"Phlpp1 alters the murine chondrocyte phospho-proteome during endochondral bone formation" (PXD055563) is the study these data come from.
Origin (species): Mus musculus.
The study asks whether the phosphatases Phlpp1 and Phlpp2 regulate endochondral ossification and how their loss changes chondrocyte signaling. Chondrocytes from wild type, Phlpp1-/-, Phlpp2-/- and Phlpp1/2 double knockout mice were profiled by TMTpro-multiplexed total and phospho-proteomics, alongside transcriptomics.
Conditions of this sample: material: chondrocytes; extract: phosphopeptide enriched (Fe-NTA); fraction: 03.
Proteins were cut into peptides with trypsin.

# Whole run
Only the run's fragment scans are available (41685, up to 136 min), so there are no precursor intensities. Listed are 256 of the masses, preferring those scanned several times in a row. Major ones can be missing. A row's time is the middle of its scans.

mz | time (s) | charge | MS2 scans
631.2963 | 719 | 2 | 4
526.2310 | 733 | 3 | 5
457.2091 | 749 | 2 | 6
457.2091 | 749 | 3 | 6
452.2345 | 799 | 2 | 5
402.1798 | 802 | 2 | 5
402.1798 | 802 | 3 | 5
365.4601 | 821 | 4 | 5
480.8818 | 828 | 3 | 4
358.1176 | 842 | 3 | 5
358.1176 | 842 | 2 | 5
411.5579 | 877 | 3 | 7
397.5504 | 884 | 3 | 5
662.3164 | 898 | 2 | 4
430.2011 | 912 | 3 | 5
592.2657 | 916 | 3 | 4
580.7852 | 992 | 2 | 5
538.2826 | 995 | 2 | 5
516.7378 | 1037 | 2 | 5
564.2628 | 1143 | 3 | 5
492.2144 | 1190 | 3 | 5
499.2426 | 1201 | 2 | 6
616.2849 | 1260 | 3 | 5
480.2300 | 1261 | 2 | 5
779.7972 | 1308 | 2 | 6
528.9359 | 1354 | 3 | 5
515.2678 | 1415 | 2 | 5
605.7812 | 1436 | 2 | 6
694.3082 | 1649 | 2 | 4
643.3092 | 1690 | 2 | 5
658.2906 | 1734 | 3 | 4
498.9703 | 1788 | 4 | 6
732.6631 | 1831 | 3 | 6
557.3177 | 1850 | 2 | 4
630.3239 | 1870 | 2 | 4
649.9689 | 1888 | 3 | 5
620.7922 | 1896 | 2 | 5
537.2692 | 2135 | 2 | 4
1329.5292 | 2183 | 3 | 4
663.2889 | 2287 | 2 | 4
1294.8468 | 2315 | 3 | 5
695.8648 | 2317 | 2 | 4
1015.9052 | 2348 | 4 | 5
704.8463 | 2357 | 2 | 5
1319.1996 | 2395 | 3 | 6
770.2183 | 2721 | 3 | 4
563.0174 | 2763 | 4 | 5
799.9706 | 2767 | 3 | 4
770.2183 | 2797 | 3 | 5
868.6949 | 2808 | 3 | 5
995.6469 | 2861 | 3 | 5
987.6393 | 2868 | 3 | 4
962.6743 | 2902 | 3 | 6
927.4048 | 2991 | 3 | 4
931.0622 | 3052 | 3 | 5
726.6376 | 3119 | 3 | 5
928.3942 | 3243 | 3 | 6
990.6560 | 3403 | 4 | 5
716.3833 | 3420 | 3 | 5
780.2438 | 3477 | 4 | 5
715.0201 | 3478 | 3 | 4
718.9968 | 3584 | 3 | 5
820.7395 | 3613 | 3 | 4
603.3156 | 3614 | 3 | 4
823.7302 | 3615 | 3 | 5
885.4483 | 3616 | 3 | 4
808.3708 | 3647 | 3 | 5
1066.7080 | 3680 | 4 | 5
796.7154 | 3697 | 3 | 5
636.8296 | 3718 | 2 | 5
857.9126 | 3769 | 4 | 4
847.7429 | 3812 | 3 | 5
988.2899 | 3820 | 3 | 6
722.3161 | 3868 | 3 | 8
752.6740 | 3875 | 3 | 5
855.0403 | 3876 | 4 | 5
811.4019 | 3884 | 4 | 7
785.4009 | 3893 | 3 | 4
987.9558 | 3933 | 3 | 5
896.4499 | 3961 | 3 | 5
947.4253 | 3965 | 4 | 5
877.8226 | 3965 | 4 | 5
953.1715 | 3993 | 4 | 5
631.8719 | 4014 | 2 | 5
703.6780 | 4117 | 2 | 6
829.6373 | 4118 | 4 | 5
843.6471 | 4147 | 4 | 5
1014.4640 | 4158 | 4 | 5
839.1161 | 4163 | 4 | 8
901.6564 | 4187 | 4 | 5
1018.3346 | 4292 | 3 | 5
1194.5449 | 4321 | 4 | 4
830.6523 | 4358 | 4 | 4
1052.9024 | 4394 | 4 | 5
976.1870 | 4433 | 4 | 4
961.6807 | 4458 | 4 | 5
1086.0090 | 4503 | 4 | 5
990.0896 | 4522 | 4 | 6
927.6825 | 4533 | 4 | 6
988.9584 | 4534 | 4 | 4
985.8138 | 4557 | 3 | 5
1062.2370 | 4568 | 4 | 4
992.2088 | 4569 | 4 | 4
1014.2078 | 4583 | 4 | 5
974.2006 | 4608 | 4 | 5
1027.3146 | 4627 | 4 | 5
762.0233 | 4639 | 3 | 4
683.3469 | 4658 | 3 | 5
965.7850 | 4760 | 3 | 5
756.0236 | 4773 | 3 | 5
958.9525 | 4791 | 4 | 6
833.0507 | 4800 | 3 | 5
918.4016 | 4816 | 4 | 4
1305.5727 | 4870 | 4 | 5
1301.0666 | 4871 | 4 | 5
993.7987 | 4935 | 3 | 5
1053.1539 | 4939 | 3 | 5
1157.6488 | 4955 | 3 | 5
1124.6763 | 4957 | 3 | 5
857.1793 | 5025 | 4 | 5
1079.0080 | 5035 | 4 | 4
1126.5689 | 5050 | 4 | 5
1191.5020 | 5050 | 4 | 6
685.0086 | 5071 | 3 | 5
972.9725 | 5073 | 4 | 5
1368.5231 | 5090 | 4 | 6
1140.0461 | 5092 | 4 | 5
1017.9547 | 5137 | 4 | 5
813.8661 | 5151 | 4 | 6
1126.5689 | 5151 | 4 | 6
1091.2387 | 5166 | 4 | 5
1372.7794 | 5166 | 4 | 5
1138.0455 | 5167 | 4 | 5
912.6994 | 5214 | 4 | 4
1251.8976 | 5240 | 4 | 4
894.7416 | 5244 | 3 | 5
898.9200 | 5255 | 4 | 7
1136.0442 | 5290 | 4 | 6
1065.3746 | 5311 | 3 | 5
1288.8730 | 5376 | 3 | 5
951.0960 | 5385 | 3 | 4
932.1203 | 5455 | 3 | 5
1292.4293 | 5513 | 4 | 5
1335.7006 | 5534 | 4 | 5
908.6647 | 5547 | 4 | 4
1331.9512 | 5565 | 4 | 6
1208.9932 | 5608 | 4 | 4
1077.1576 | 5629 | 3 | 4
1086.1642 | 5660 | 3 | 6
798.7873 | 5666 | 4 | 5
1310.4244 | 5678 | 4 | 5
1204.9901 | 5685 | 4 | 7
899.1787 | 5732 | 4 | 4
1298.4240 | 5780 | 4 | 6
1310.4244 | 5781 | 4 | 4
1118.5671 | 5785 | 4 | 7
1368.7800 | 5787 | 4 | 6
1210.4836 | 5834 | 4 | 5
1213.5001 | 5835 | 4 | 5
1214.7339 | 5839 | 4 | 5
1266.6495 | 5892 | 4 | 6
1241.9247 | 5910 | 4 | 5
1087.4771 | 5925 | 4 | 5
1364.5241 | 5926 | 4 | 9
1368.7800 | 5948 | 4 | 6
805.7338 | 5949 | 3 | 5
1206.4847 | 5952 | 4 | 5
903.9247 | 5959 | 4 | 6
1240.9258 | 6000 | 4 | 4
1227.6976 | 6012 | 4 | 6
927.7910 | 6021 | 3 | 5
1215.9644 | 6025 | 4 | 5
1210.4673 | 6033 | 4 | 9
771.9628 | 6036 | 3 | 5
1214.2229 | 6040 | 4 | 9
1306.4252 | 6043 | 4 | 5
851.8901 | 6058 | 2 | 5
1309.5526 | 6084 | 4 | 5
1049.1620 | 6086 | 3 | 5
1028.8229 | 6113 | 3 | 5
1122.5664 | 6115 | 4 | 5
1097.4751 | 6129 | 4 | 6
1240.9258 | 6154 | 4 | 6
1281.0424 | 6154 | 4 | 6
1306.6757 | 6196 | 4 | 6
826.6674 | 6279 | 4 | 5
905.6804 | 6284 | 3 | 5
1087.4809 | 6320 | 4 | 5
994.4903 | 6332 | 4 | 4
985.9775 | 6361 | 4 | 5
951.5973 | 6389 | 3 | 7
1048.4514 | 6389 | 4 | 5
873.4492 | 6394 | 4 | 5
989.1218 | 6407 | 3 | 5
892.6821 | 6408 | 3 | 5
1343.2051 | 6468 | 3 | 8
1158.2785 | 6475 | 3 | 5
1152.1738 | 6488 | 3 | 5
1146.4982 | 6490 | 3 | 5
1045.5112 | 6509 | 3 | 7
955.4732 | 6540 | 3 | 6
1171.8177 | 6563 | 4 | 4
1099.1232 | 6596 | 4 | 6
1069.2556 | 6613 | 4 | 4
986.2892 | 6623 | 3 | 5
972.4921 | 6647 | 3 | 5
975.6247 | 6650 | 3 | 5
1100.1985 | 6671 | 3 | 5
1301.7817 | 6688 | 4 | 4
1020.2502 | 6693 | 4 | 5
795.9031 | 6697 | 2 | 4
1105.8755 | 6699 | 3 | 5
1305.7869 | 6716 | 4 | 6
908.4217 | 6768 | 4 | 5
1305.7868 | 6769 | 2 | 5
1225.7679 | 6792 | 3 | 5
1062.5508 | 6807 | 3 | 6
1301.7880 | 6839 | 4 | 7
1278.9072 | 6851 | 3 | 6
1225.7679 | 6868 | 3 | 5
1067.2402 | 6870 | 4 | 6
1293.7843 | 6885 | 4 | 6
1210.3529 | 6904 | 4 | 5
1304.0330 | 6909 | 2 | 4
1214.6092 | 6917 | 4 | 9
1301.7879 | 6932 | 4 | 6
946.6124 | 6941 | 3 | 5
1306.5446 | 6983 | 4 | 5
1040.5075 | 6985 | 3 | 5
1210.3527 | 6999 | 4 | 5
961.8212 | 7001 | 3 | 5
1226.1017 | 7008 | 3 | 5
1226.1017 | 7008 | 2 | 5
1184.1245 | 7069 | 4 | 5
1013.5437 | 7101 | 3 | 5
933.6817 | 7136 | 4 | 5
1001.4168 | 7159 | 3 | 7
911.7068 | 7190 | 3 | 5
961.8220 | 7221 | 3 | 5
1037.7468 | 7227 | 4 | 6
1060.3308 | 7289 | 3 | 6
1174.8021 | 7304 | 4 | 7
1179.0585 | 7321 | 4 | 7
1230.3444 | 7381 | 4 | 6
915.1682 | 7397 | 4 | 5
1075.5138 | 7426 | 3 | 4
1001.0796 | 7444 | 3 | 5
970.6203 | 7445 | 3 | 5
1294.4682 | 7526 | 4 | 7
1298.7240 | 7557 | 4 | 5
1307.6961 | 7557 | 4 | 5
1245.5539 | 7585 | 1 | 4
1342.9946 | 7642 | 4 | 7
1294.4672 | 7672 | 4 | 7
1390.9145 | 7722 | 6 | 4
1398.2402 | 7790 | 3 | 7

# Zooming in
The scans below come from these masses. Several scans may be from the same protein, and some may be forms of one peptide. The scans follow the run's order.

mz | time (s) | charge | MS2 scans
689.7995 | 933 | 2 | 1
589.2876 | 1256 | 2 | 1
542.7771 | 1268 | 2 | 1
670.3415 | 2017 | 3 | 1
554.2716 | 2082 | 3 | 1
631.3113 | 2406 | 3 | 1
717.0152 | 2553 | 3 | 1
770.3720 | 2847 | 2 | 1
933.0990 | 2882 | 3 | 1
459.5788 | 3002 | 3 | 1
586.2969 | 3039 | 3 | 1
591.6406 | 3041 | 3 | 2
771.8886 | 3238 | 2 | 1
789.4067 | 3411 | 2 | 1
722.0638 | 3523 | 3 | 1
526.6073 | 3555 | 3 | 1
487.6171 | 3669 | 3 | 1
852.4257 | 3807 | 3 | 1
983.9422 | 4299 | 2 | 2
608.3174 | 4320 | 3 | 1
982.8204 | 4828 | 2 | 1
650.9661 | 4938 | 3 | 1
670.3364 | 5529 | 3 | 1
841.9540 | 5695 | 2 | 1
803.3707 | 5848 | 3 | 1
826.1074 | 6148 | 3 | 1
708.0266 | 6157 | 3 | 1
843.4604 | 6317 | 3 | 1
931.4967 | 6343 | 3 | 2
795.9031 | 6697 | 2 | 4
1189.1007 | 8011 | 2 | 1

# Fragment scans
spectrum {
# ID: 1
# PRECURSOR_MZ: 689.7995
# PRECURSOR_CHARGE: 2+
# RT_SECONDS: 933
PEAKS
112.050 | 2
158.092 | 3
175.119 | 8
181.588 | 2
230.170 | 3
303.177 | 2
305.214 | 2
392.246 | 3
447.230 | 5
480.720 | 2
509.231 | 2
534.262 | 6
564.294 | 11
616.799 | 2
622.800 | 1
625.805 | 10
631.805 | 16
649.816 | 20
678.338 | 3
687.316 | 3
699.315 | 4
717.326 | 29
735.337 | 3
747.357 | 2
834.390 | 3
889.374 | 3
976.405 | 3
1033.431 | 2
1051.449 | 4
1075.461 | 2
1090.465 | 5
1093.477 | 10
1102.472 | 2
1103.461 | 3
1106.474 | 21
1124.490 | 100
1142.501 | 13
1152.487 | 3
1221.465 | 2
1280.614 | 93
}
Fragment matches:
y1 +R 175.12
y3 +GA 303.18
y5 +GS 447.23
y6 +S 534.26
b1 +[+304.2071]-S 392.25
b3 +GD 564.29
b5 +GG 678.34
y1-NH3 158.09
y9-H3PO4 717.33
y11-H3PO4 889.37
b6-H3PO4 747.36
b7-H3PO4 834.39
whole tag 305.21
Leading candidate: [+304.2071]-SGDGGS[+79.9663]SGSGAR (confidence 98%)
Protein: Protein CDV3 (Cdv3, Q4VAA2)

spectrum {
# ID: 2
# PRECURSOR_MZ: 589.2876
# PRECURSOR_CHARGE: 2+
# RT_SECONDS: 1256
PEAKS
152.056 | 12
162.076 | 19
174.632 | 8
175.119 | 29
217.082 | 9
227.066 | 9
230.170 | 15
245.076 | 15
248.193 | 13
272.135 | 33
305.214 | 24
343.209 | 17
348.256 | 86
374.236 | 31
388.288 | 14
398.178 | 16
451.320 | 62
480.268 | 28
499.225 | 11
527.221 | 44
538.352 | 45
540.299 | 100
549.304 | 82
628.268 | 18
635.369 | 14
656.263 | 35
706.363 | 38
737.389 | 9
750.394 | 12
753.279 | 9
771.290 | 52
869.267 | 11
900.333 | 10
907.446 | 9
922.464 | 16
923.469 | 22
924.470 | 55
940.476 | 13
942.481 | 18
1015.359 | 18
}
Fragment matches:
y1 +R 175.12
y3 +PA 343.21
y4 +H 480.27
y6 +PE 706.36
b4-H3PO4 737.39
p-H3PO4++ 540.30
whole tag 305.21
Leading candidate: [+304.2071]-S[+79.9663]PEHPAR (confidence 80%)
Protein: Unconventional myosin-XVIIIa (Myo18a, A0A4Y5WWJ7), if the peptide is right

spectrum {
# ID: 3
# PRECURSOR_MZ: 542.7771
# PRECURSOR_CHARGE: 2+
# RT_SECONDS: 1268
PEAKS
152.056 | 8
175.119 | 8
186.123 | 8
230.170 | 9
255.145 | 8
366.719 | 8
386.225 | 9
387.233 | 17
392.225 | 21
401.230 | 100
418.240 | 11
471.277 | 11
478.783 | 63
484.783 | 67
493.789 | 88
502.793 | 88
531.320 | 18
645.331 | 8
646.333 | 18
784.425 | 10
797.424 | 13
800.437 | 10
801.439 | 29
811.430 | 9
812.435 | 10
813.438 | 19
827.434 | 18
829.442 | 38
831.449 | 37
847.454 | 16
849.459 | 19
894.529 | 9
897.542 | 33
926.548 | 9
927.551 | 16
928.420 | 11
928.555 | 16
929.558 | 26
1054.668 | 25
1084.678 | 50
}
Fragment matches: none
Leading candidate: no peptide assigned

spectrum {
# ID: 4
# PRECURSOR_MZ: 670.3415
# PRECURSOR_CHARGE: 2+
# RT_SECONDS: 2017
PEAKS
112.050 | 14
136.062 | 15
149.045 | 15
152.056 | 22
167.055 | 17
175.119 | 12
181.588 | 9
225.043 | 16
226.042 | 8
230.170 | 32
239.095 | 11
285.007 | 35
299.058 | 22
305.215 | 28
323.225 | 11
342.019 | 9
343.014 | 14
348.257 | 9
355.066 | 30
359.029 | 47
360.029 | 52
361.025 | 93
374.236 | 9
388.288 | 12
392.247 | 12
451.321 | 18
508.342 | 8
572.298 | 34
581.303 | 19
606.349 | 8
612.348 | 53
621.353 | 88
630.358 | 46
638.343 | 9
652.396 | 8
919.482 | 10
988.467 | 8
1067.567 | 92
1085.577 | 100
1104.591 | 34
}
Fragment matches:
y1 +K[+304.2071] 451.32
y2 +G 508.34
y4 +GS 652.40
b1 +[+304.2071]-S 392.25
p-H3PO4++ 621.35
whole tag 305.22
Leading candidate: [+304.2071]-SS[+79.9663]EGSGK[+304.2071] (confidence 80%) / [+304.2071]-S[+79.9663]SEGSGK[+304.2071] (confidence 5%)
Too few site-determining ions to place the modification firmly.
Protein: 1-phosphatidylinositol 4,5-bisphosphate phosphodiesterase beta-1 (Plcb1, Q9Z1B3)

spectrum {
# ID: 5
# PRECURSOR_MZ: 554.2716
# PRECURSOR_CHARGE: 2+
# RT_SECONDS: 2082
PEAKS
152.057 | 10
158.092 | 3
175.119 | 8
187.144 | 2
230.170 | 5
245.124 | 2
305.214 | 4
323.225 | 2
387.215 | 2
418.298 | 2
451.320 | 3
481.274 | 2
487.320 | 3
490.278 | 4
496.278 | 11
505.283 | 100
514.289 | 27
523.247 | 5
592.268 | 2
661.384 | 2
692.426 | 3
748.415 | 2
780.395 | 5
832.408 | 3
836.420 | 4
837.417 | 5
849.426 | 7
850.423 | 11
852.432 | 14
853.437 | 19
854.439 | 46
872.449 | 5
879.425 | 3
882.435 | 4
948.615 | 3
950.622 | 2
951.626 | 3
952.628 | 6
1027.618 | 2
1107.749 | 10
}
Fragment matches:
y1 +R 175.12
y5 523.25
b1 +[+304.2071]-L 418.30
y1-NH3 158.09
y2-NH3 245.12
y6-H3PO4 592.27
b2-H3PO4 487.32
b4-H3PO4 661.38
b5-H3PO4 748.42
p-H3PO4++ 505.28
whole tag 305.21
Leading candidate: [+304.2071]-LS[+79.9663]SSSSR (confidence 95%)
Protein: YTH domain-containing protein 1 (Ythdc1, E9Q5K9) (or a close relative)

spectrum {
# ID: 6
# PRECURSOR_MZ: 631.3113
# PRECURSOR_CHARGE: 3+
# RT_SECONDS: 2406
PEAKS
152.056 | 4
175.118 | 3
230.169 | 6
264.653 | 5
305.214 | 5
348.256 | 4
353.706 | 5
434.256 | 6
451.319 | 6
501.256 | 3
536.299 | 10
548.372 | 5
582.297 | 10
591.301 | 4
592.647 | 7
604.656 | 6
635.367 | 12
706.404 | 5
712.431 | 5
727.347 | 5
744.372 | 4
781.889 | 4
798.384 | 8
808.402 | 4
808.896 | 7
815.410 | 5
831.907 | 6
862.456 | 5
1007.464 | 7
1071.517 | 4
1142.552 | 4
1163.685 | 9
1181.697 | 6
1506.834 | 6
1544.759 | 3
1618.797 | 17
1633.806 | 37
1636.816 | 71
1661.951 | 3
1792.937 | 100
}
Fragment matches:
y1 +R 175.12
b3 +[+304.2071]-GSS 536.30
b4 +V 635.37
b5 +A 706.40
y4-H3PO4++ 264.65
y6-H3PO4 744.37
y7-H3PO4 815.41
y9-H3PO4++ 501.26
b7-H2O 862.46
whole tag 305.21
Leading candidate: [+304.2071]-GSSVASSVASEQRS[+79.9663]R (confidence 65%) / [+304.2071]-GSSVASSVAS[+79.9663]EQRSR (confidence 20%)
Too few site-determining ions to place the modification firmly.
Protein: MKIAA0297 protein (Tecpr2, Q6ZQE1)

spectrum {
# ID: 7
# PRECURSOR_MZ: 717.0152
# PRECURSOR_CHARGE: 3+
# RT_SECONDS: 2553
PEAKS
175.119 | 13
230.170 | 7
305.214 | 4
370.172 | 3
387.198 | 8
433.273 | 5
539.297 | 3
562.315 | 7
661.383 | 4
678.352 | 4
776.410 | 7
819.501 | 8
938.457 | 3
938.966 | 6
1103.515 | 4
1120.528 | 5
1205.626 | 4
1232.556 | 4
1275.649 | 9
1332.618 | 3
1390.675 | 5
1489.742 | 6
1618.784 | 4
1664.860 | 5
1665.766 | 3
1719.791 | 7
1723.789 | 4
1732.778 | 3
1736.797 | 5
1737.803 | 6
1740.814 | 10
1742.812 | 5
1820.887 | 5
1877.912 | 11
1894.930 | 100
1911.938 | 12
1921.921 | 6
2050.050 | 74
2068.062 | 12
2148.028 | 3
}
Fragment matches:
y1 +R 175.12
y3 +PD 387.20
y4 +K[+304.2071] 819.50
y6++ +EE 539.30
b1 +[+304.2071]-Q 433.27
b2 +E 562.32
b3 +V 661.38
b4 +D 776.41
y3-NH3 370.17
y8-H3PO4 1275.65
y9-H3PO4 1390.68
y10-H3PO4 1489.74
y11-H3PO4 1618.78
b7-H3PO4 1103.52
b8-H3PO4 1232.56
b9-H3PO4 1664.86
b11-H3PO4++ 938.97
whole tag 305.21
Leading candidate: [+304.2071]-QEVDS[+79.9663]EEEK[+304.2071]PDR (confidence 99%)
Protein: Cysteine-rich protein 2-binding protein (Kat14, Q8CID0)

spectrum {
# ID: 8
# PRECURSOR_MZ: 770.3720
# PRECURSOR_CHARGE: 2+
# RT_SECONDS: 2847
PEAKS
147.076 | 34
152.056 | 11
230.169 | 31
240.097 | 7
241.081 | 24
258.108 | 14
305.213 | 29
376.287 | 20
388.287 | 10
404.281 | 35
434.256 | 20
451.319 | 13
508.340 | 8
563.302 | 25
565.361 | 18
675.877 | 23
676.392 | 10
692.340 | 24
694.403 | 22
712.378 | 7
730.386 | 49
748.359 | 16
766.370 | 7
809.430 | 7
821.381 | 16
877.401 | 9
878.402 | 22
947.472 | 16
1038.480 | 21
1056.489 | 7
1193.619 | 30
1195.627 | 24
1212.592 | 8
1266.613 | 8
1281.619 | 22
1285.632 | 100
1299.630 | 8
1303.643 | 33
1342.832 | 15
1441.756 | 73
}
Fragment matches:
y1 +K[+304.2071] 451.32
y2 +G 508.34
y3 +G 565.36
y4 +E 694.40
y5 +D 809.43
b1 +[+304.2071]-V 404.28
y4-H2O 676.39
y7-H3PO4 1038.48
b4-H3PO4 748.36
b5-H3PO4 877.40
a1 376.29
whole tag 305.21
Leading candidate: [+304.2071]-VC[+57.0215]S[+79.9663]DEGGK[+304.2071] (confidence 99%)
Protein: VPS9 domain-containing protein 1 (Vps9d1, Q8C190)

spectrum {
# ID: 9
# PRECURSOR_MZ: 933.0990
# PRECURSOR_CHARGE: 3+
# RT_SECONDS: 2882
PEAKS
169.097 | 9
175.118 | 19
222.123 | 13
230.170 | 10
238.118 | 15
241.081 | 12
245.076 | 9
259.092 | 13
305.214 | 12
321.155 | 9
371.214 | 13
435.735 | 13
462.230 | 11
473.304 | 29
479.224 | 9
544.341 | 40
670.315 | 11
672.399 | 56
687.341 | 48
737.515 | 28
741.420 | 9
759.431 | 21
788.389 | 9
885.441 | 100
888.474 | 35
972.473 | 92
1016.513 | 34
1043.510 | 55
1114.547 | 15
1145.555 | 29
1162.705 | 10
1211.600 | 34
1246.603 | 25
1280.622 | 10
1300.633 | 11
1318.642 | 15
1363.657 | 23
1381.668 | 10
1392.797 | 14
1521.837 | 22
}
Fragment matches:
y1 +R 175.12
y4 +SAE 462.23
y6 +PQ 687.34
y7 +T 788.39
y8 +P 885.44
y9 +S 972.47
y10 +A 1043.51
y11 +A 1114.55
y12 +P 1211.60
b2 +[+304.2071]-PA 473.30
b3 +A 544.34
b4 +Q 672.40
b5 +S 759.43
b6 +E 888.47
b10 1318.64
y6-NH3 670.32
y13-H3PO4 1280.62
y14-H3PO4 1381.67
b5-H2O 741.42
b10-H2O 1300.63
PA internal 169.10
EE-H2O internal 241.08
EE internal 259.09
whole tag 305.21
Leading candidate: [+304.2071]-PAAQSEEETATS[+79.9663]PAASPTPQSAER (confidence 95%)
Protein: Eukaryotic translation initiation factor 3 subunit B (Eif3b, Q8JZQ9)

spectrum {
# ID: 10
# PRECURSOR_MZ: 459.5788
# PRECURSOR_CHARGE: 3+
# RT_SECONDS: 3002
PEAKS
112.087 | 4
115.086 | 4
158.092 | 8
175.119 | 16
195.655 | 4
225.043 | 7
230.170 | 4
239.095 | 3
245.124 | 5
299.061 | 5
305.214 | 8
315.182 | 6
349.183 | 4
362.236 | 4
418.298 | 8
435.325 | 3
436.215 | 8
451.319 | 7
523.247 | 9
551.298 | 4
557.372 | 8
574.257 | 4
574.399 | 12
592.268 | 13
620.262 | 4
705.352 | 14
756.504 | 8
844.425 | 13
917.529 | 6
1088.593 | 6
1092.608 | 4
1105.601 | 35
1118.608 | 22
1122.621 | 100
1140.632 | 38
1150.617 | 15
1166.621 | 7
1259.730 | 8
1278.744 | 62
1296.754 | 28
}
Compared with scan 5, this peptide measures about 269.19 Da heavier. Shared peaks include scan 5's b1, y1 and y5.
Fragment matches:
y1 +R 175.12
y3 +SS 349.18
y4 +S 436.22
y5 +S 523.25
b1 +[+304.2071]-I 418.30
b2 +R 574.40
y1-NH3 158.09
y2-NH3 245.12
y6-H3PO4 592.27
y7-H3PO4 705.35
b2-NH3 557.37
b4-H3PO4 756.50
immonium R-NH3 112.09
whole tag 305.21
Leading candidate: [+304.2071]-IRLS[+79.9663]SSSSR (confidence 98%)
Protein: YTH domain-containing protein 1 (Ythdc1, E9Q5K9)

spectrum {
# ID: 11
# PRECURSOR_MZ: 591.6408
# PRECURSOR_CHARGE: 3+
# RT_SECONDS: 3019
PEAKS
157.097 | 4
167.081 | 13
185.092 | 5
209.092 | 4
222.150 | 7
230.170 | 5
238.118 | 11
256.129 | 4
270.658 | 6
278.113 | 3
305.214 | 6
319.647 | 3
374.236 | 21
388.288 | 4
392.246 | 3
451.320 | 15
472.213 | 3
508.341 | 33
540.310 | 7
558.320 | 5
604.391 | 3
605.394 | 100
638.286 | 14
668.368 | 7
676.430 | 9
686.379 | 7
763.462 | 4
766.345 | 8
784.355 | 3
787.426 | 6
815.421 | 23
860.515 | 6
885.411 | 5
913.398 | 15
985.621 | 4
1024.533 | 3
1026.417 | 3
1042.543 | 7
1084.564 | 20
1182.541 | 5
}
Fragment matches:
y1 +K[+304.2071] 451.32
y2 +G 508.34
y3 +P 605.39
y4 +A 676.43
y5 +S 763.46
y6 +P 860.52
b1 +[+304.2071]-S[+79.9663] 472.21
b4 +PSQ 784.36
b5 +E 913.40
b3-H3PO4 558.32
b3-H2O 638.29
b4-H3PO4 686.38
b4-H2O 766.35
b5-H3PO4 815.42
PS-CO internal 157.10
PS-H2O internal 167.08
PS internal 185.09
PSA-H2O internal 238.12
PSA internal 256.13
whole tag 305.21
Leading candidate: [+304.2071]-S[+79.9663]PSQEPSAPGK[+304.2071] (confidence 98%)
Protein: Eukaryotic translation initiation factor 3 subunit B (Eif3b, Q8JZQ9)

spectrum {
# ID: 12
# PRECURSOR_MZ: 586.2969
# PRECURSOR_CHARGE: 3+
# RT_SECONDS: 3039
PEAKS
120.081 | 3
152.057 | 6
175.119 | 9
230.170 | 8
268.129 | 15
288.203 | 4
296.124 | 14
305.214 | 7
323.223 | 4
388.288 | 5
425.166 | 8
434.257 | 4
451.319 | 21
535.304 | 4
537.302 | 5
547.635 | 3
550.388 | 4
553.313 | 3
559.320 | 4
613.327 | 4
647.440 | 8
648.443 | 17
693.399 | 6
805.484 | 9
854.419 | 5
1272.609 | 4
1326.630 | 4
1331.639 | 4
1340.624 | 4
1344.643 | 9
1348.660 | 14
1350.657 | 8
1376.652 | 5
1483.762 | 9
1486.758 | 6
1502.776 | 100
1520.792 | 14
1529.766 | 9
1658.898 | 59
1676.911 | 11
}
Fragment matches:
y1 +R 175.12
b1 +[+304.2071]-E 434.26
b2 +T 535.30
b5 +FGD 854.42
y4-H3PO4 805.48
y8-H3PO4++ 613.33
immonium F 120.08
whole tag 305.21
Leading candidate: [+304.2071]-ETFGDS[+79.9663]K[+304.2071]ER (confidence 90%)
Protein: Alpha-1,3-mannosyl-glycoprotein 4-beta-N-acetylglucosaminyltransferase A (Mgat4a, Q812G0)

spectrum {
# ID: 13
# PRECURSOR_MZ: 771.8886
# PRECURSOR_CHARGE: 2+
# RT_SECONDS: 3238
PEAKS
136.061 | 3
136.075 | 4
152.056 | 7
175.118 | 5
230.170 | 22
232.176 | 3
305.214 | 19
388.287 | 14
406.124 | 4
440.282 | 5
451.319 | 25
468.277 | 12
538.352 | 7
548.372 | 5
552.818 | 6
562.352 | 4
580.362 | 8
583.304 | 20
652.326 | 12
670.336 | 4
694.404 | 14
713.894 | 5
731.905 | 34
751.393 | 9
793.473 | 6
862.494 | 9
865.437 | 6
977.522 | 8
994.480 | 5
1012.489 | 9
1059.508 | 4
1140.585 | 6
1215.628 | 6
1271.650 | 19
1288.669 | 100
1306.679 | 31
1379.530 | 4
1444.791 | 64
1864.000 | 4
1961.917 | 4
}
Fragment matches:
y1 +K[+304.2071] 451.32
y2 +E 580.36
y3 +N 694.40
y4 +V 793.47
b1 +[+304.2071]-Y 468.28
b2 +D 583.30
y2-H2O 562.35
y5-H3PO4 862.49
y6-H3PO4 977.52
b3-H3PO4 652.33
b4-H3PO4 751.39
b5-H3PO4 865.44
b6-H3PO4 994.48
a1 440.28
immonium Y 136.08
whole tag 305.21
Leading candidate: [+304.2071]-YDS[+79.9663]VNEK[+304.2071] (confidence 99%)
Protein: Protocadherin 7 (Pcdh7, A0A0A6YY83)

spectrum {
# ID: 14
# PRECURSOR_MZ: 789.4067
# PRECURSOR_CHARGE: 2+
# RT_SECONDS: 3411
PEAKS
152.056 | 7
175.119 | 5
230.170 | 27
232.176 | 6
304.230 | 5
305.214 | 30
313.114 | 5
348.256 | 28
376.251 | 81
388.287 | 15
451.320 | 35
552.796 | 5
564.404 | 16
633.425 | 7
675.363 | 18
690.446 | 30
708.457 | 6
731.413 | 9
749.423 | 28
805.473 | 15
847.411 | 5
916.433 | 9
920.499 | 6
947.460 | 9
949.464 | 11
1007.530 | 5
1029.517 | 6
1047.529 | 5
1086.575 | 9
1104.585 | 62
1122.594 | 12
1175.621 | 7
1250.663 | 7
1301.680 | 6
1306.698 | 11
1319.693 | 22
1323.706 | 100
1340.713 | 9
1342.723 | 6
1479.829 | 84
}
Fragment matches:
y1 +K[+304.2071] 451.32
y2 +L 564.40
b1 +[+304.2071]-A 376.25
b4 +PSD 675.36
b6 +DG 847.41
y3-H3PO4 633.43
y4-H3PO4 690.45
y5-H3PO4 805.47
y6-H3PO4 920.50
y7-H3PO4 1007.53
y8-H3PO4 1104.59
y8-H3PO4++ 552.80
b7-H3PO4 916.43
b8-H3PO4 1029.52
a1 348.26
whole tag 305.21
Leading candidate: [+304.2071]-APSDDGS[+79.9663]LK[+304.2071] (confidence 99%)
Protein: Unconventional myosin-XVIIIa (Myo18a, A0A4Y5WWJ7)

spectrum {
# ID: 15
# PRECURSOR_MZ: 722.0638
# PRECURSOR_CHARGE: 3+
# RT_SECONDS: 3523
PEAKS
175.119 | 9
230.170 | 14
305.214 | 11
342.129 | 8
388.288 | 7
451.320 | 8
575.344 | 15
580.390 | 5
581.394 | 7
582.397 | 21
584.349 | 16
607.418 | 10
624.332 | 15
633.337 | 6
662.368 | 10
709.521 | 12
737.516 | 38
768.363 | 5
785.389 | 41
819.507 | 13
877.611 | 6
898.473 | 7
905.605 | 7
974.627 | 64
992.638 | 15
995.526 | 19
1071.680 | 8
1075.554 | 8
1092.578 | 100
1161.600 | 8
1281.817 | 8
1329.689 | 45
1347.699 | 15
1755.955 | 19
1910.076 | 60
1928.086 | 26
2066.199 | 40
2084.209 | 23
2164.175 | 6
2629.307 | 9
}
Fragment matches:
y1 +R 175.12
y7 785.39
y8 +L 898.47
y9 +P 995.53
y10 +P 1092.58
b1 +[+304.2071]-K[+304.2071] 737.52
b3 +PA 905.61
y7-NH3 768.36
y10-NH3 1075.55
y11-H3PO4 1161.60
y13-H3PO4 1329.69
b4-H3PO4 974.63
b5-H3PO4 1071.68
b7-H3PO4 1281.82
a1 709.52
a3 877.61
p 2164.18
whole tag 305.21
Leading candidate: [+304.2071]-K[+304.2071]PAS[+79.9663]PPLPAGQQER (confidence 99%)
Protein: Capping protein-inhibiting regulator of actin dynamics (Cracd, Q5PR69)

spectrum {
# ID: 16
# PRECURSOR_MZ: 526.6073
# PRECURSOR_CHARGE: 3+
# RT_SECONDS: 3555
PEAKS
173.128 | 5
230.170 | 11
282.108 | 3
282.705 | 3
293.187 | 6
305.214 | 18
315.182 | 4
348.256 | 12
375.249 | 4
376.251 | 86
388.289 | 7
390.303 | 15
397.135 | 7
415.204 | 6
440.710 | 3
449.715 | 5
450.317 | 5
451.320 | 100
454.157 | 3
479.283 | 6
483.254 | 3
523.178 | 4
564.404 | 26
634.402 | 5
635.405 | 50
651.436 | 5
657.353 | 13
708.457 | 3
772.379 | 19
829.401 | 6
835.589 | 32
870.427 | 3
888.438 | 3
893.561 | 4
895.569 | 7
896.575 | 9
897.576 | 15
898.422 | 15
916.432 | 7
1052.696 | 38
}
Same neutral mass as scan 14, at another charge, but 2 min later. A modification may sit on another residue here, which would move the fragments between the two sites. Shared peaks include scan 14's b1, y1 and y2.
Fragment matches:
y1 +K[+304.2071] 451.32
y2 +L 564.40
y2++ 282.71
y3 +S 651.44
y4 +G 708.46
b1 +[+304.2071]-A 376.25
b4-H3PO4 657.35
b5-H3PO4 772.38
b6-H3PO4 829.40
b7-H3PO4 916.43
a1 348.26
whole tag 305.21
Leading candidate: [+304.2071]-APS[+79.9663]DDGSLK[+304.2071] (confidence 99%)
Protein: Unconventional myosin-XVIIIa (Myo18a, A0A4Y5WWJ7)

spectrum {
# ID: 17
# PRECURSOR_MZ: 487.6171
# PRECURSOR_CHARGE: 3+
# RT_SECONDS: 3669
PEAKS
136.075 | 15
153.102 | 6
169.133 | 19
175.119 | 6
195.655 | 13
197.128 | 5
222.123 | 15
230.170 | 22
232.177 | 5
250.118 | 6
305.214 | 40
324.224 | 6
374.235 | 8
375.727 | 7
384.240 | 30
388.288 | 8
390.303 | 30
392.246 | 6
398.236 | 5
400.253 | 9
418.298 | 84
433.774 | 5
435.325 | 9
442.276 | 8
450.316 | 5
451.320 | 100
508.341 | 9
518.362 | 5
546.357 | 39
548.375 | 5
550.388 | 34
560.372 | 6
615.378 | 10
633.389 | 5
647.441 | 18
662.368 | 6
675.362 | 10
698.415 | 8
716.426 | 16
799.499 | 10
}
Fragment matches:
y1 +K[+304.2071] 451.32
y2 +V 550.39
y3 +P 647.44
y3++ 324.22
b1 +[+304.2071]-I 418.30
b2 +Q 546.36
b3 +S 633.39
b3-H2O 615.38
b4-H3PO4 716.43
a1 390.30
a2 518.36
PV-CO internal 169.13
PV internal 197.13
whole tag 305.21
Leading candidate: [+304.2071]-IQST[+79.9663]PVK[+304.2071] (confidence 95%)
Protein: Ras-related protein Rab-1A (Rab1a, P62821)

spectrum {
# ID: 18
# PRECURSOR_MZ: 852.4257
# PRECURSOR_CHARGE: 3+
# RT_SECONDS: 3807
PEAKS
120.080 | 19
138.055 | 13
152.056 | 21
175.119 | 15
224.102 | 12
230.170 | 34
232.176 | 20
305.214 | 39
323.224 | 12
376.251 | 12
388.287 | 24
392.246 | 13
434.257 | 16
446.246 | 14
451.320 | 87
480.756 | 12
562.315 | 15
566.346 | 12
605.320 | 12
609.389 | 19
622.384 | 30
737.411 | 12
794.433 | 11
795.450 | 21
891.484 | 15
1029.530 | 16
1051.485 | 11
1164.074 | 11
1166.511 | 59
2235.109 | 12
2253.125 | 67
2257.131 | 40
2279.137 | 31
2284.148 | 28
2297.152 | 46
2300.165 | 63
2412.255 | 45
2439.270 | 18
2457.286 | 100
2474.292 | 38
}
Fragment matches:
y1 +K[+304.2071] 451.32
y3 +GT 609.39
y5 +GE 795.45
b1 +[+304.2071]-S 392.25
b3-H2O 562.32
immonium F 120.08
whole tag 305.21
Leading candidate: [+304.2071]-STSFRQGPEES[+79.9663]GLGEGTK[+304.2071] (confidence 35%) / [+304.2071]-STS[+79.9663]FRQGPEESGLGEGTK[+304.2071] (confidence 15%) / [+304.2071]-ST[+79.9663]SFRQGPEESGLGEGTK[+304.2071] (confidence 5%)
Too few site-determining ions to place the modification firmly.
Protein: Unconventional myosin-XVIIIa (Myo18a, A0A4Y5WWJ7), if the peptide is right

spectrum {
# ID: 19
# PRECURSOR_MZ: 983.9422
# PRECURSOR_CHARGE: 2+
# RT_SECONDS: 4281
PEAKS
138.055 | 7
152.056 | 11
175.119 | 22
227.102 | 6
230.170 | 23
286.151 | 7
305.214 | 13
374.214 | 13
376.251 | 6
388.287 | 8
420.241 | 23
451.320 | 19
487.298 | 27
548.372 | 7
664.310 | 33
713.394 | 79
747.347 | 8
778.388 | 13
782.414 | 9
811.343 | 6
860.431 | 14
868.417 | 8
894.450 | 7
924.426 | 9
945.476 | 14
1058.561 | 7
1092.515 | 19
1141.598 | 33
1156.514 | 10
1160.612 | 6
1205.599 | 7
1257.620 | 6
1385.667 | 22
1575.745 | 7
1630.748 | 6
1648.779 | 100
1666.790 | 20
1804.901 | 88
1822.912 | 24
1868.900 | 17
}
Fragment matches:
y1 +R 175.12
y3 +AQ 374.21
y4 +L 487.30
y6 +PE 713.39
b1 +[+304.2071]-D 420.24
b3 +ED 664.31
b4 +M[+15.9949] 811.34
b5 +L 924.43
y2-NH3 286.15
y7-H3PO4 782.41
y8-H3PO4 945.48
y9-H3PO4 1058.56
y10-H3PO4 1205.60
b4-CH4SO 747.35
b5-CH4SO 860.43
b7-H3PO4 1156.51
whole tag 305.21
Leading candidate: [+304.2071]-DEDM[+15.9949]LYS[+79.9663]PELAQR (confidence 99%)
Protein: WW domain-binding protein 11 (Wbp11, Q923D5)

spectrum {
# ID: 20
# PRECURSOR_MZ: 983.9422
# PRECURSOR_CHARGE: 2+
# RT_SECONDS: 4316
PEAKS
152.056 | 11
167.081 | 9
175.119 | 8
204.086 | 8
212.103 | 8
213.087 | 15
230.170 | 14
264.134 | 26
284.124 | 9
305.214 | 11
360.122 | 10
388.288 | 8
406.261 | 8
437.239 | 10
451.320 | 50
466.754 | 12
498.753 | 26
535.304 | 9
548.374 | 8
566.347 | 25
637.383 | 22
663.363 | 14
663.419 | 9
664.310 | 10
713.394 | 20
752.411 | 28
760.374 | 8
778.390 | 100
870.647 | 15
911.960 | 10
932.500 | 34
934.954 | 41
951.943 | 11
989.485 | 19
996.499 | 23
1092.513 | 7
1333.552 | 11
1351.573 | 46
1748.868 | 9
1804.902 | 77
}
Same precursor as scan 19. Recurring here: scan 19's b3, y1 and y6.
Fragment matches:
y1 +R 175.12
y6 713.39
b3 +[+304.2071]-DED 664.31
b8-H2O 1333.55
p-H3PO4++ 934.95
p-CH4SO++ 951.94
whole tag 305.21
Leading candidate: [+304.2071]-DEDM[+15.9949]LYS[+79.9663]PELAQR (confidence 75%) / [+304.2071]-DEDM[+15.9949]LY[+79.9663]SPELAQR (confidence 10%)
Too few site-determining ions to place the modification firmly.
Protein: WW domain-binding protein 11 (Wbp11, Q923D5)

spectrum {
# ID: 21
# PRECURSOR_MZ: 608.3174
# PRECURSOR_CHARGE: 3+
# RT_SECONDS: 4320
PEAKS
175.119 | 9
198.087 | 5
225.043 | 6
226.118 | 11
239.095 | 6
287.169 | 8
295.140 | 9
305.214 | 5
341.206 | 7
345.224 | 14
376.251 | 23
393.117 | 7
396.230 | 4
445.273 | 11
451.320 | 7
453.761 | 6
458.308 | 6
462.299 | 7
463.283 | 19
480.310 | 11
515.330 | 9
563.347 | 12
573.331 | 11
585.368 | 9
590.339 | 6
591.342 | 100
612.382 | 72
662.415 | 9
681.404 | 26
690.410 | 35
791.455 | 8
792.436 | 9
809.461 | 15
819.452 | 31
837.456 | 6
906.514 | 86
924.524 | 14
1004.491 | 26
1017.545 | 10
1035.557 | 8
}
Fragment matches:
y1 +R 175.12
y3 +GL 345.22
y4 +L 458.31
y5 +G 515.33
y6 +P 612.38
y9 +PQS[+79.9663] 1004.49
b1 +[+304.2071]-A 376.25
b2 +S 463.28
b3 +Q 591.34
b4 +V 690.41
b5 +E 819.45
y7-H3PO4 681.40
y7-H3PO4++ 341.21
y8-H3PO4 809.46
y9-H3PO4 906.51
y9-H3PO4++ 453.76
y10-H3PO4 1035.56
b2-H2O 445.27
b3-H2O 573.33
a3 563.35
a4 662.42
a5 791.46
PQ internal 226.12
PQS[+79.9663] internal 393.12
whole tag 305.21
Leading candidate: [+304.2071]-ASQVEPQS[+79.9663]PGLGLR (confidence 99%)
Protein: Histone-lysine N-methyltransferase 2D (Kmt2d, Q6PDK2)

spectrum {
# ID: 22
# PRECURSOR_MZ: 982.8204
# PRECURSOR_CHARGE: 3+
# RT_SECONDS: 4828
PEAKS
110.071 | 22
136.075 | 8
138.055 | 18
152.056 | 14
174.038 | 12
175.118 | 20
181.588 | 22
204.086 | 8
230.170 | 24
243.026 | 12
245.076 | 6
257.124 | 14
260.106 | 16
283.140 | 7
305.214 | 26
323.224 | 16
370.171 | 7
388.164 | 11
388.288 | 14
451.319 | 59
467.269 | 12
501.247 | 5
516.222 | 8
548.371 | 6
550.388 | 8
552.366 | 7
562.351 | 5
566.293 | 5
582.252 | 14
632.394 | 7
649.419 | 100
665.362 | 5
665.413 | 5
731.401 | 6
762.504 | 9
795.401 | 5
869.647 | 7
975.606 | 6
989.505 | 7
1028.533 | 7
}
Fragment matches: none
Leading candidate: none found

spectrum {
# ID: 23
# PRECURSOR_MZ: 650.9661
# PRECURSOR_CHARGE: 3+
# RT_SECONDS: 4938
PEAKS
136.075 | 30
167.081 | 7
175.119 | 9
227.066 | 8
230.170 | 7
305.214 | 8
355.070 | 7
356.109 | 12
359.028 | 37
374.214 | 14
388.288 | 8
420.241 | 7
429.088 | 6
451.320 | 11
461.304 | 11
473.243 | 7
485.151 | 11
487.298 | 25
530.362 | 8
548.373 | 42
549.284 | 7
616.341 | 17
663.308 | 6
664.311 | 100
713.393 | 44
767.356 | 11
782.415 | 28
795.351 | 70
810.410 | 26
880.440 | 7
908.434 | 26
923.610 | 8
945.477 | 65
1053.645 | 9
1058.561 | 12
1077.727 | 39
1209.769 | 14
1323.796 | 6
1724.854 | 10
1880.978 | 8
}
Relative to scan 19, the neutral mass is about 15.99 Da lighter. The peaks in common include that scan's b1, b3, y1, y3, y4 and y6. Moved by the same mass: scan 19's b4 to 795.35, b5 to 908.43.
Fragment matches:
y1 +R 175.12
y3 +AQ 374.21
y4 +L 487.30
y5 +E 616.34
y6 +P 713.39
b1 +[+304.2071]-D 420.24
b2 +E 549.28
b3 +D 664.31
b4 +M 795.35
b5 +L 908.43
y7-H3PO4 782.42
y8-H3PO4 945.48
y8-H3PO4++ 473.24
y9-H3PO4 1058.56
a4 767.36
a5 880.44
immonium Y 136.08
whole tag 305.21
Leading candidate: [+304.2071]-DEDMLYS[+79.9663]PELAQR (confidence 99%)
Protein: WW domain-binding protein 11 (Wbp11, Q923D5)

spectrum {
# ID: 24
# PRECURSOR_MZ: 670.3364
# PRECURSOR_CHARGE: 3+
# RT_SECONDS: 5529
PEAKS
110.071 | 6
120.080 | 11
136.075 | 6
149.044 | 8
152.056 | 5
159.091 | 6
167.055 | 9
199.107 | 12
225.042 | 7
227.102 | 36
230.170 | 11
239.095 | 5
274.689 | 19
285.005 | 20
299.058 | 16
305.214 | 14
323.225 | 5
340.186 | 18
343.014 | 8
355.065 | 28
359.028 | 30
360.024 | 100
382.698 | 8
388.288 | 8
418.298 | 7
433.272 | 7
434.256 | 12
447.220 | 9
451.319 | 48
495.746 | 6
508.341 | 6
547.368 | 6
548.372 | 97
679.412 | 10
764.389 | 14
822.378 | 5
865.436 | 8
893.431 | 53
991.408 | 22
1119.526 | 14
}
Fragment matches:
y1 +K[+304.2071] 451.32
y2 +P 548.37
y2++ 274.69
y3 +M 679.41
b1 +[+304.2071]-E 434.26
b5 991.41
b4-H3PO4 764.39
b5-H3PO4 893.43
b7-H3PO4 1119.53
EP-CO internal 199.11
EP internal 227.10
PEL internal 340.19
immonium F 120.08
whole tag 305.21
Leading candidate: [+304.2071]-EFS[+79.9663]NEPELMPK[+304.2071] (confidence 99%)
Protein: Inner centromere protein (Incenp, Q9WU62)

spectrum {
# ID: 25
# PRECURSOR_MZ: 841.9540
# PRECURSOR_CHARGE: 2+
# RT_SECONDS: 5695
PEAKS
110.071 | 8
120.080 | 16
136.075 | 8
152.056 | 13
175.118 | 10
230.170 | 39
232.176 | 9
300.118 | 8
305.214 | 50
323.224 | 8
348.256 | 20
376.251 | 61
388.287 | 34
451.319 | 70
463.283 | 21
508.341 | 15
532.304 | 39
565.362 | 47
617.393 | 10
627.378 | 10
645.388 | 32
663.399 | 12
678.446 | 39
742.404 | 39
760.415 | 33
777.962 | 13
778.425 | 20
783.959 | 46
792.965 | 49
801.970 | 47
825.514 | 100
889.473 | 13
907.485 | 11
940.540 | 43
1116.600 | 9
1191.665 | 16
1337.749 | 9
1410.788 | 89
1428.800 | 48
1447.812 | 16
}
Fragment matches:
y1 +K[+304.2071] 451.32
y2 +G 508.34
y5 +IGF 825.51
y6 +D 940.54
b1 +[+304.2071]-A 376.25
b2 +S 463.28
b4-H3PO4 645.39
b5-H3PO4 760.42
a1 348.26
p-H3PO4++ 792.97
immonium F 120.08
whole tag 305.21
Leading candidate: [+304.2071]-ASLS[+79.9663]DIGFGK[+304.2071] (confidence 95%)
Protein: Cyclin-dependent kinase 18 (Cdk18, Q04899)

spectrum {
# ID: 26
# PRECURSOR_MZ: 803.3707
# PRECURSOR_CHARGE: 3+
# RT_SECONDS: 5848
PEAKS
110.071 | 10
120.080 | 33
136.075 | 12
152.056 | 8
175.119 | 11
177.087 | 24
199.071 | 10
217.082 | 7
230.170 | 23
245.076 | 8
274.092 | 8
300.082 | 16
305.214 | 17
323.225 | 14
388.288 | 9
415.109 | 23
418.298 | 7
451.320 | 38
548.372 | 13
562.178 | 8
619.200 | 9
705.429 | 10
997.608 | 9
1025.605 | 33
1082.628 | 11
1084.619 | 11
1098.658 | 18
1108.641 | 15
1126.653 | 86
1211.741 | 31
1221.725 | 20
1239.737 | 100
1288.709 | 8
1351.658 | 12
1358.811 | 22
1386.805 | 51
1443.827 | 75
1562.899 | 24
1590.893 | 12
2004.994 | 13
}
Fragment matches:
y2 +SA 177.09
b3 +[+304.2071]-K[+304.2071]C[+57.0215]Q 1025.61
b4 +T 1126.65
b5 +L 1239.74
b6 +F 1386.81
b7 +G 1443.83
b8 +F 1590.89
b4-H2O 1108.64
b5-H2O 1221.73
b12-H3PO4 2004.99
a3 997.61
a4 1098.66
a5 1211.74
a6 1358.81
a8 1562.90
ES-H2O internal 199.07
ES internal 217.08
DE internal 245.08
immonium F 120.08
whole tag 305.21
Leading candidate: [+304.2071]-K[+304.2071]C[+57.0215]QTLFGFDS[+79.9663]DDESA (confidence 98%)
Protein: Zinc finger protein 654 (Znf654, Q9DAU9)

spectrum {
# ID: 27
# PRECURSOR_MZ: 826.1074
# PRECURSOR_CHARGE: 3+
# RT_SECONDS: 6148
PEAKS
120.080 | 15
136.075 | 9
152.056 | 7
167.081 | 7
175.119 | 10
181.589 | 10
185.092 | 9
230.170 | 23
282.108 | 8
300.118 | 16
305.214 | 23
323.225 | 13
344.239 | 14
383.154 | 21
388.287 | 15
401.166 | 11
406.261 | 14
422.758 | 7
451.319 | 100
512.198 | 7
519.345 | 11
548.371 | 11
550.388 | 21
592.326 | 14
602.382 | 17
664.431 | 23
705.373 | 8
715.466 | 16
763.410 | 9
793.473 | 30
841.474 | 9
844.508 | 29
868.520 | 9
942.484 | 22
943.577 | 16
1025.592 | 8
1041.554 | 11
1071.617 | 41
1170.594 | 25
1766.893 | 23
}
Fragment matches:
y1 +K[+304.2071] 451.32
y2 +V 550.39
y3 +N 664.43
y4 +E 793.47
b1 +[+304.2071]-T 406.26
b2 +I 519.35
b5 +T[+79.9663]LE 942.48
b6 +V 1041.55
b7 +E 1170.59
b3-H3PO4 602.38
b4-H3PO4 715.47
b5-H3PO4 844.51
b6-H3PO4 943.58
PS-H2O internal 167.08
PS internal 185.09
PSD-H2O internal 282.11
PSD internal 300.12
PSDT internal 401.17
whole tag 305.21
Leading candidate: [+304.2071]-TIT[+79.9663]LEVEPSDTIENVK[+304.2071] (confidence 99%)
Protein: Ubiquitin-ribosomal protein eS31 fusion protein (Rps27a, P62983) (or a close relative)

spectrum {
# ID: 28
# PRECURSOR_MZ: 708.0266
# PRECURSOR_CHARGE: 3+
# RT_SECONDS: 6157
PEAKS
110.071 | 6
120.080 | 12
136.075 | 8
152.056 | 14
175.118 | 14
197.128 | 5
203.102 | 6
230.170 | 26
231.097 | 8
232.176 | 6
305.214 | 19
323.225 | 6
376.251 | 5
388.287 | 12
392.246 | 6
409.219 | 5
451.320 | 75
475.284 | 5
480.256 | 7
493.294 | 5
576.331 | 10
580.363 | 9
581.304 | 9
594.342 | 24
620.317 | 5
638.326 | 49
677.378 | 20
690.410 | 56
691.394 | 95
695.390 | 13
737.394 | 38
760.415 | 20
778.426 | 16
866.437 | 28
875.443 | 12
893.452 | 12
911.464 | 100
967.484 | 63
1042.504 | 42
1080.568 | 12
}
Fragment matches:
y1 +R 175.12
y3 +FS 409.22
y4 +A 480.26
y5 +T 581.30
y6 +G 638.33
y7 +V 737.39
y8 +E 866.44
y9 +T 967.48
y10 +I 1080.57
b1 +[+304.2071]-S 392.25
b2 +T 493.29
b3 +T 594.34
b4 +T 695.39
b6 +TD 911.46
b7 +M 1042.50
y6-H2O 620.32
b2-H2O 475.28
b3-H2O 576.33
b4-H2O 677.38
b5-H2O 778.43
b6-H2O 893.45
TT internal 203.10
TE internal 231.10
immonium F 120.08
whole tag 305.21
Leading candidate: [+304.2071]-STTTTDMITEVGTAFSR (confidence 99%)
Protein: ATP-dependent (S)-NAD(P)H-hydrate dehydratase (Naxd, Q9CZ42)

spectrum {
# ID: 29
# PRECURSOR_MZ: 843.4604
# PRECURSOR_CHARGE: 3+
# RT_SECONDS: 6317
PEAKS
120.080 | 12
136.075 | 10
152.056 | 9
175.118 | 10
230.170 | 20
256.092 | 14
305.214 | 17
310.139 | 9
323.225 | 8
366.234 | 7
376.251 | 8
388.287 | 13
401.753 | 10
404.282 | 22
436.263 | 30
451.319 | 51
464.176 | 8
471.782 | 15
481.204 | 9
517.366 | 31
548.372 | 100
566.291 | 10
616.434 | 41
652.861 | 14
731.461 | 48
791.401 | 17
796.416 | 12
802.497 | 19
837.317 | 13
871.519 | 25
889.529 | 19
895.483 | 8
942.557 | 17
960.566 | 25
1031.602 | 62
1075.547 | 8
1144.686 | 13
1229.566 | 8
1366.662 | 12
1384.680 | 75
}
Fragment matches:
y1 +K[+304.2071] 451.32
y2 +P 548.37
y3 +Y[+79.9663] 791.40
y6 +GNL 1075.55
y9 +PPD 1384.68
b1 +[+304.2071]-V 404.28
b2 +L 517.37
b3 +V 616.43
b4 +D 731.46
b5 +A 802.50
b6 +S 889.53
b7 +A 960.57
b8 +A 1031.60
b9 +L 1144.69
y9-H2O 1366.66
b6-H2O 871.52
b7-H2O 942.56
PPD internal 310.14
PPDGN internal 481.20
immonium Y 136.08
whole tag 305.21
Leading candidate: [+304.2071]-VLVDASAALPPDGNLY[+79.9663]PK[+304.2071] (confidence 99%)
Protein: Syntenin-1 (Sdcbp, O08992)

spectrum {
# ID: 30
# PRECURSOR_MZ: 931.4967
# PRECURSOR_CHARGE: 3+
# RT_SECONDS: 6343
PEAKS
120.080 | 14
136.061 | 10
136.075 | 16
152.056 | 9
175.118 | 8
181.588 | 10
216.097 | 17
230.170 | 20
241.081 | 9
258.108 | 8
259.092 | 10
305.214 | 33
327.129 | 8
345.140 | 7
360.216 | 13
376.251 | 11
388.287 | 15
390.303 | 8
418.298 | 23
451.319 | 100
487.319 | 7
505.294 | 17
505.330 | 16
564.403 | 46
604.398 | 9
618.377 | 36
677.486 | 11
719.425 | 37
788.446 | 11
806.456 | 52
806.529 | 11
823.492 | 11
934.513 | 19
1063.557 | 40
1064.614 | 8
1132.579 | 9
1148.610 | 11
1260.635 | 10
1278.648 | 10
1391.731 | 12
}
Fragment matches:
y1 +K[+304.2071] 451.32
y2 +L 564.40
y3 +L 677.49
y4 +E 806.53
y6 +EE 1064.61
b1 +[+304.2071]-A 376.25
b2 +E 505.29
b3 +I 618.38
b4 +T 719.43
b5 +S 806.46
b6 +Q 934.51
b7 +E 1063.56
b9 +SQ 1278.65
b10 +I 1391.73
b5-H2O 788.45
b8-H2O 1132.58
b9-H2O 1260.64
SQ internal 216.10
EE-H2O internal 241.08
QE internal 258.11
EE internal 259.09
SQE-H2O internal 327.13
SQE internal 345.14
immonium Y 136.08
whole tag 305.21
Leading candidate: [+304.2071]-AEITSQESQISSYEEELLK[+304.2071] (confidence 99%)
Protein: Epidermal growth factor receptor substrate 15 (Eps15, P42567)

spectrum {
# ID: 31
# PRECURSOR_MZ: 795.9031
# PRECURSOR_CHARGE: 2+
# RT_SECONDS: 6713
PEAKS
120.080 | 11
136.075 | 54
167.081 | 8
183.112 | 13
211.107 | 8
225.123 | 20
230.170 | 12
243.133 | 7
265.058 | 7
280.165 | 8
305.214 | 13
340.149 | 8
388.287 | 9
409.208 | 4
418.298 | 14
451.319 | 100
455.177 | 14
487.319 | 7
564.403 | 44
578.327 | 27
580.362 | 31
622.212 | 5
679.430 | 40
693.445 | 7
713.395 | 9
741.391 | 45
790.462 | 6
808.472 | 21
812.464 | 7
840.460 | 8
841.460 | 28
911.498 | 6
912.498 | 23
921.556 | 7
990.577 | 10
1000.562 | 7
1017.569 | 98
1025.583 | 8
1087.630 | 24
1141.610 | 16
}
Fragment matches:
y1 +K[+304.2071] 451.32
y2 +L 564.40
y3 +D 679.43
y4 +E 808.47
y5 +L 921.56
b2 +[+42.0106]-SL 243.13
y4-H2O 790.46
y6-H3PO4 990.58
y7-H3PO4 1087.63
b2-H2O 225.12
PS[+79.9663] internal 265.06
PS[+79.9663]LED internal 622.21
immonium Y 136.08
whole tag 305.21
Leading candidate: [+42.0106]-SLYPS[+79.9663]LEDLK[+304.2071] (confidence 98%)
Protein: Syntenin-1 (Sdcbp, O08992)
Likely co-fragmented peptide: [+304.2071]-LC[+57.0215]YVALDFEQEM[+15.9949]ATAASSSSLEK[+304.2071] [z=4] - b2 578.33, y2 580.36, y3 693.45, b3 741.39, b4 840.46, b5 911.50

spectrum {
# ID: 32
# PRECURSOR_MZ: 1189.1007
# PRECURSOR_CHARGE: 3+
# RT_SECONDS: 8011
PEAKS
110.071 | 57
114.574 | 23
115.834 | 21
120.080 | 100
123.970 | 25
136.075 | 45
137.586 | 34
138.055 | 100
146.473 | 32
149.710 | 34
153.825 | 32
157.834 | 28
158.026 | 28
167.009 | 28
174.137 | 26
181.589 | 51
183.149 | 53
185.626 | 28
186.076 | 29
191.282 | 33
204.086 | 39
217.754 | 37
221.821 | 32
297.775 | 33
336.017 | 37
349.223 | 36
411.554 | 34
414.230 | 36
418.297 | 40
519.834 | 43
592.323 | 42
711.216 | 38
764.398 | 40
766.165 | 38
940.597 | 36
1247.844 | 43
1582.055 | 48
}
Fragment matches: none
Leading candidate: none found

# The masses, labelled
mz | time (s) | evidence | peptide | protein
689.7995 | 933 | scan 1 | [+304.2071]-SGDGGS[+79.9663]SGSGAR | Cdv3
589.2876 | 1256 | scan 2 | [+304.2071]-S[+79.9663]PEHPAR (uncertain) | Myo18a, if the peptide is right
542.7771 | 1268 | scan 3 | no label | -
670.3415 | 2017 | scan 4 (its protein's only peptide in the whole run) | [+304.2071]-SS[+79.9663]EGSGK[+304.2071] (site uncertain) | Plcb1 (rests on one peptide)
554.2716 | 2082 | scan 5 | [+304.2071]-LS[+79.9663]SSSSR | Ythdc1 (or a close relative)
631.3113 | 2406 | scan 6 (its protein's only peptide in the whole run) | [+304.2071]-GSSVASSVASEQRS[+79.9663]R (site uncertain) | Tecpr2 (rests on one peptide)
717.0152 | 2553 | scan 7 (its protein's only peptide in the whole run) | [+304.2071]-QEVDS[+79.9663]EEEK[+304.2071]PDR | Kat14 (rests on one peptide)
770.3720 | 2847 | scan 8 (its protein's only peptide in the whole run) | [+304.2071]-VC[+57.0215]S[+79.9663]DEGGK[+304.2071] | Vps9d1 (rests on one peptide)
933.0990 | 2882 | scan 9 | [+304.2071]-PAAQSEEETATS[+79.9663]PAASPTPQSAER | Eif3b
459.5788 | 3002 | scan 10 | [+304.2071]-IRLS[+79.9663]SSSSR | Ythdc1
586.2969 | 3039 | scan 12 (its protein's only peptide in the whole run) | [+304.2071]-ETFGDS[+79.9663]K[+304.2071]ER | Mgat4a (rests on one peptide)
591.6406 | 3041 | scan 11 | [+304.2071]-S[+79.9663]PSQEPSAPGK[+304.2071] | Eif3b
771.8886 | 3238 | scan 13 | [+304.2071]-YDS[+79.9663]VNEK[+304.2071] | Pcdh7
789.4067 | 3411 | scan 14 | [+304.2071]-APSDDGS[+79.9663]LK[+304.2071] | Myo18a
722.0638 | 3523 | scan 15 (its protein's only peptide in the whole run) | [+304.2071]-K[+304.2071]PAS[+79.9663]PPLPAGQQER | Cracd (rests on one peptide)
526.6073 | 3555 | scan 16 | [+304.2071]-APS[+79.9663]DDGSLK[+304.2071] | Myo18a
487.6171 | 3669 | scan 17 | [+304.2071]-IQST[+79.9663]PVK[+304.2071] | Rab1a
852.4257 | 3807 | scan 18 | [+304.2071]-STSFRQGPEES[+79.9663]GLGEGTK[+304.2071] (only a guess) | Myo18a, if the peptide is right
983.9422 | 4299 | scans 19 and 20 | [+304.2071]-DEDM[+15.9949]LYS[+79.9663]PELAQR | Wbp11
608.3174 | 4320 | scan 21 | [+304.2071]-ASQVEPQS[+79.9663]PGLGLR | Kmt2d
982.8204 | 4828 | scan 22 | no label | -
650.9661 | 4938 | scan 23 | [+304.2071]-DEDMLYS[+79.9663]PELAQR | Wbp11
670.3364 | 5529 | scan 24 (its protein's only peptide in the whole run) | [+304.2071]-EFS[+79.9663]NEPELMPK[+304.2071] | Incenp (rests on one peptide)
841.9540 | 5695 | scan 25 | [+304.2071]-ASLS[+79.9663]DIGFGK[+304.2071] | Cdk18
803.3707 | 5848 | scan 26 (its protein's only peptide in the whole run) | [+304.2071]-K[+304.2071]C[+57.0215]QTLFGFDS[+79.9663]DDESA | Znf654 (rests on one peptide)
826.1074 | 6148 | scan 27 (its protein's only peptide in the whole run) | [+304.2071]-TIT[+79.9663]LEVEPSDTIENVK[+304.2071] | Rps27a (or a close relative) (rests on one peptide)
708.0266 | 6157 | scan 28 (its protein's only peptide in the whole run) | [+304.2071]-STTTTDMITEVGTAFSR | Naxd (rests on one peptide)
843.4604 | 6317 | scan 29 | [+304.2071]-VLVDASAALPPDGNLY[+79.9663]PK[+304.2071] | Sdcbp
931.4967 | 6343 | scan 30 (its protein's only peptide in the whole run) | [+304.2071]-AEITSQESQISSYEEELLK[+304.2071] | Eps15 (rests on one peptide)
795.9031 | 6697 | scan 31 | [+42.0106]-SLYPS[+79.9663]LEDLK[+304.2071] | Sdcbp
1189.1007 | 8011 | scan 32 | no label | -

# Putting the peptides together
- Scans 5 and 10: 2 peptides of YTH domain-containing protein 1 (Ythdc1, E9Q5K9). These scans cover residues 115-123 of its 736 residues. 1 of the peptides could also come from a close relative.
- Scans 9 and 11: 2 peptides of Eukaryotic translation initiation factor 3 subunit B (Eif3b, Q8JZQ9). These scans cover residues 64-98 of its 803 residues.
- Scans 29 and 31: 2 peptides of Syntenin-1 (Sdcbp, O08992). These scans cover residues 2-11 and 32-49 of its 299 residues.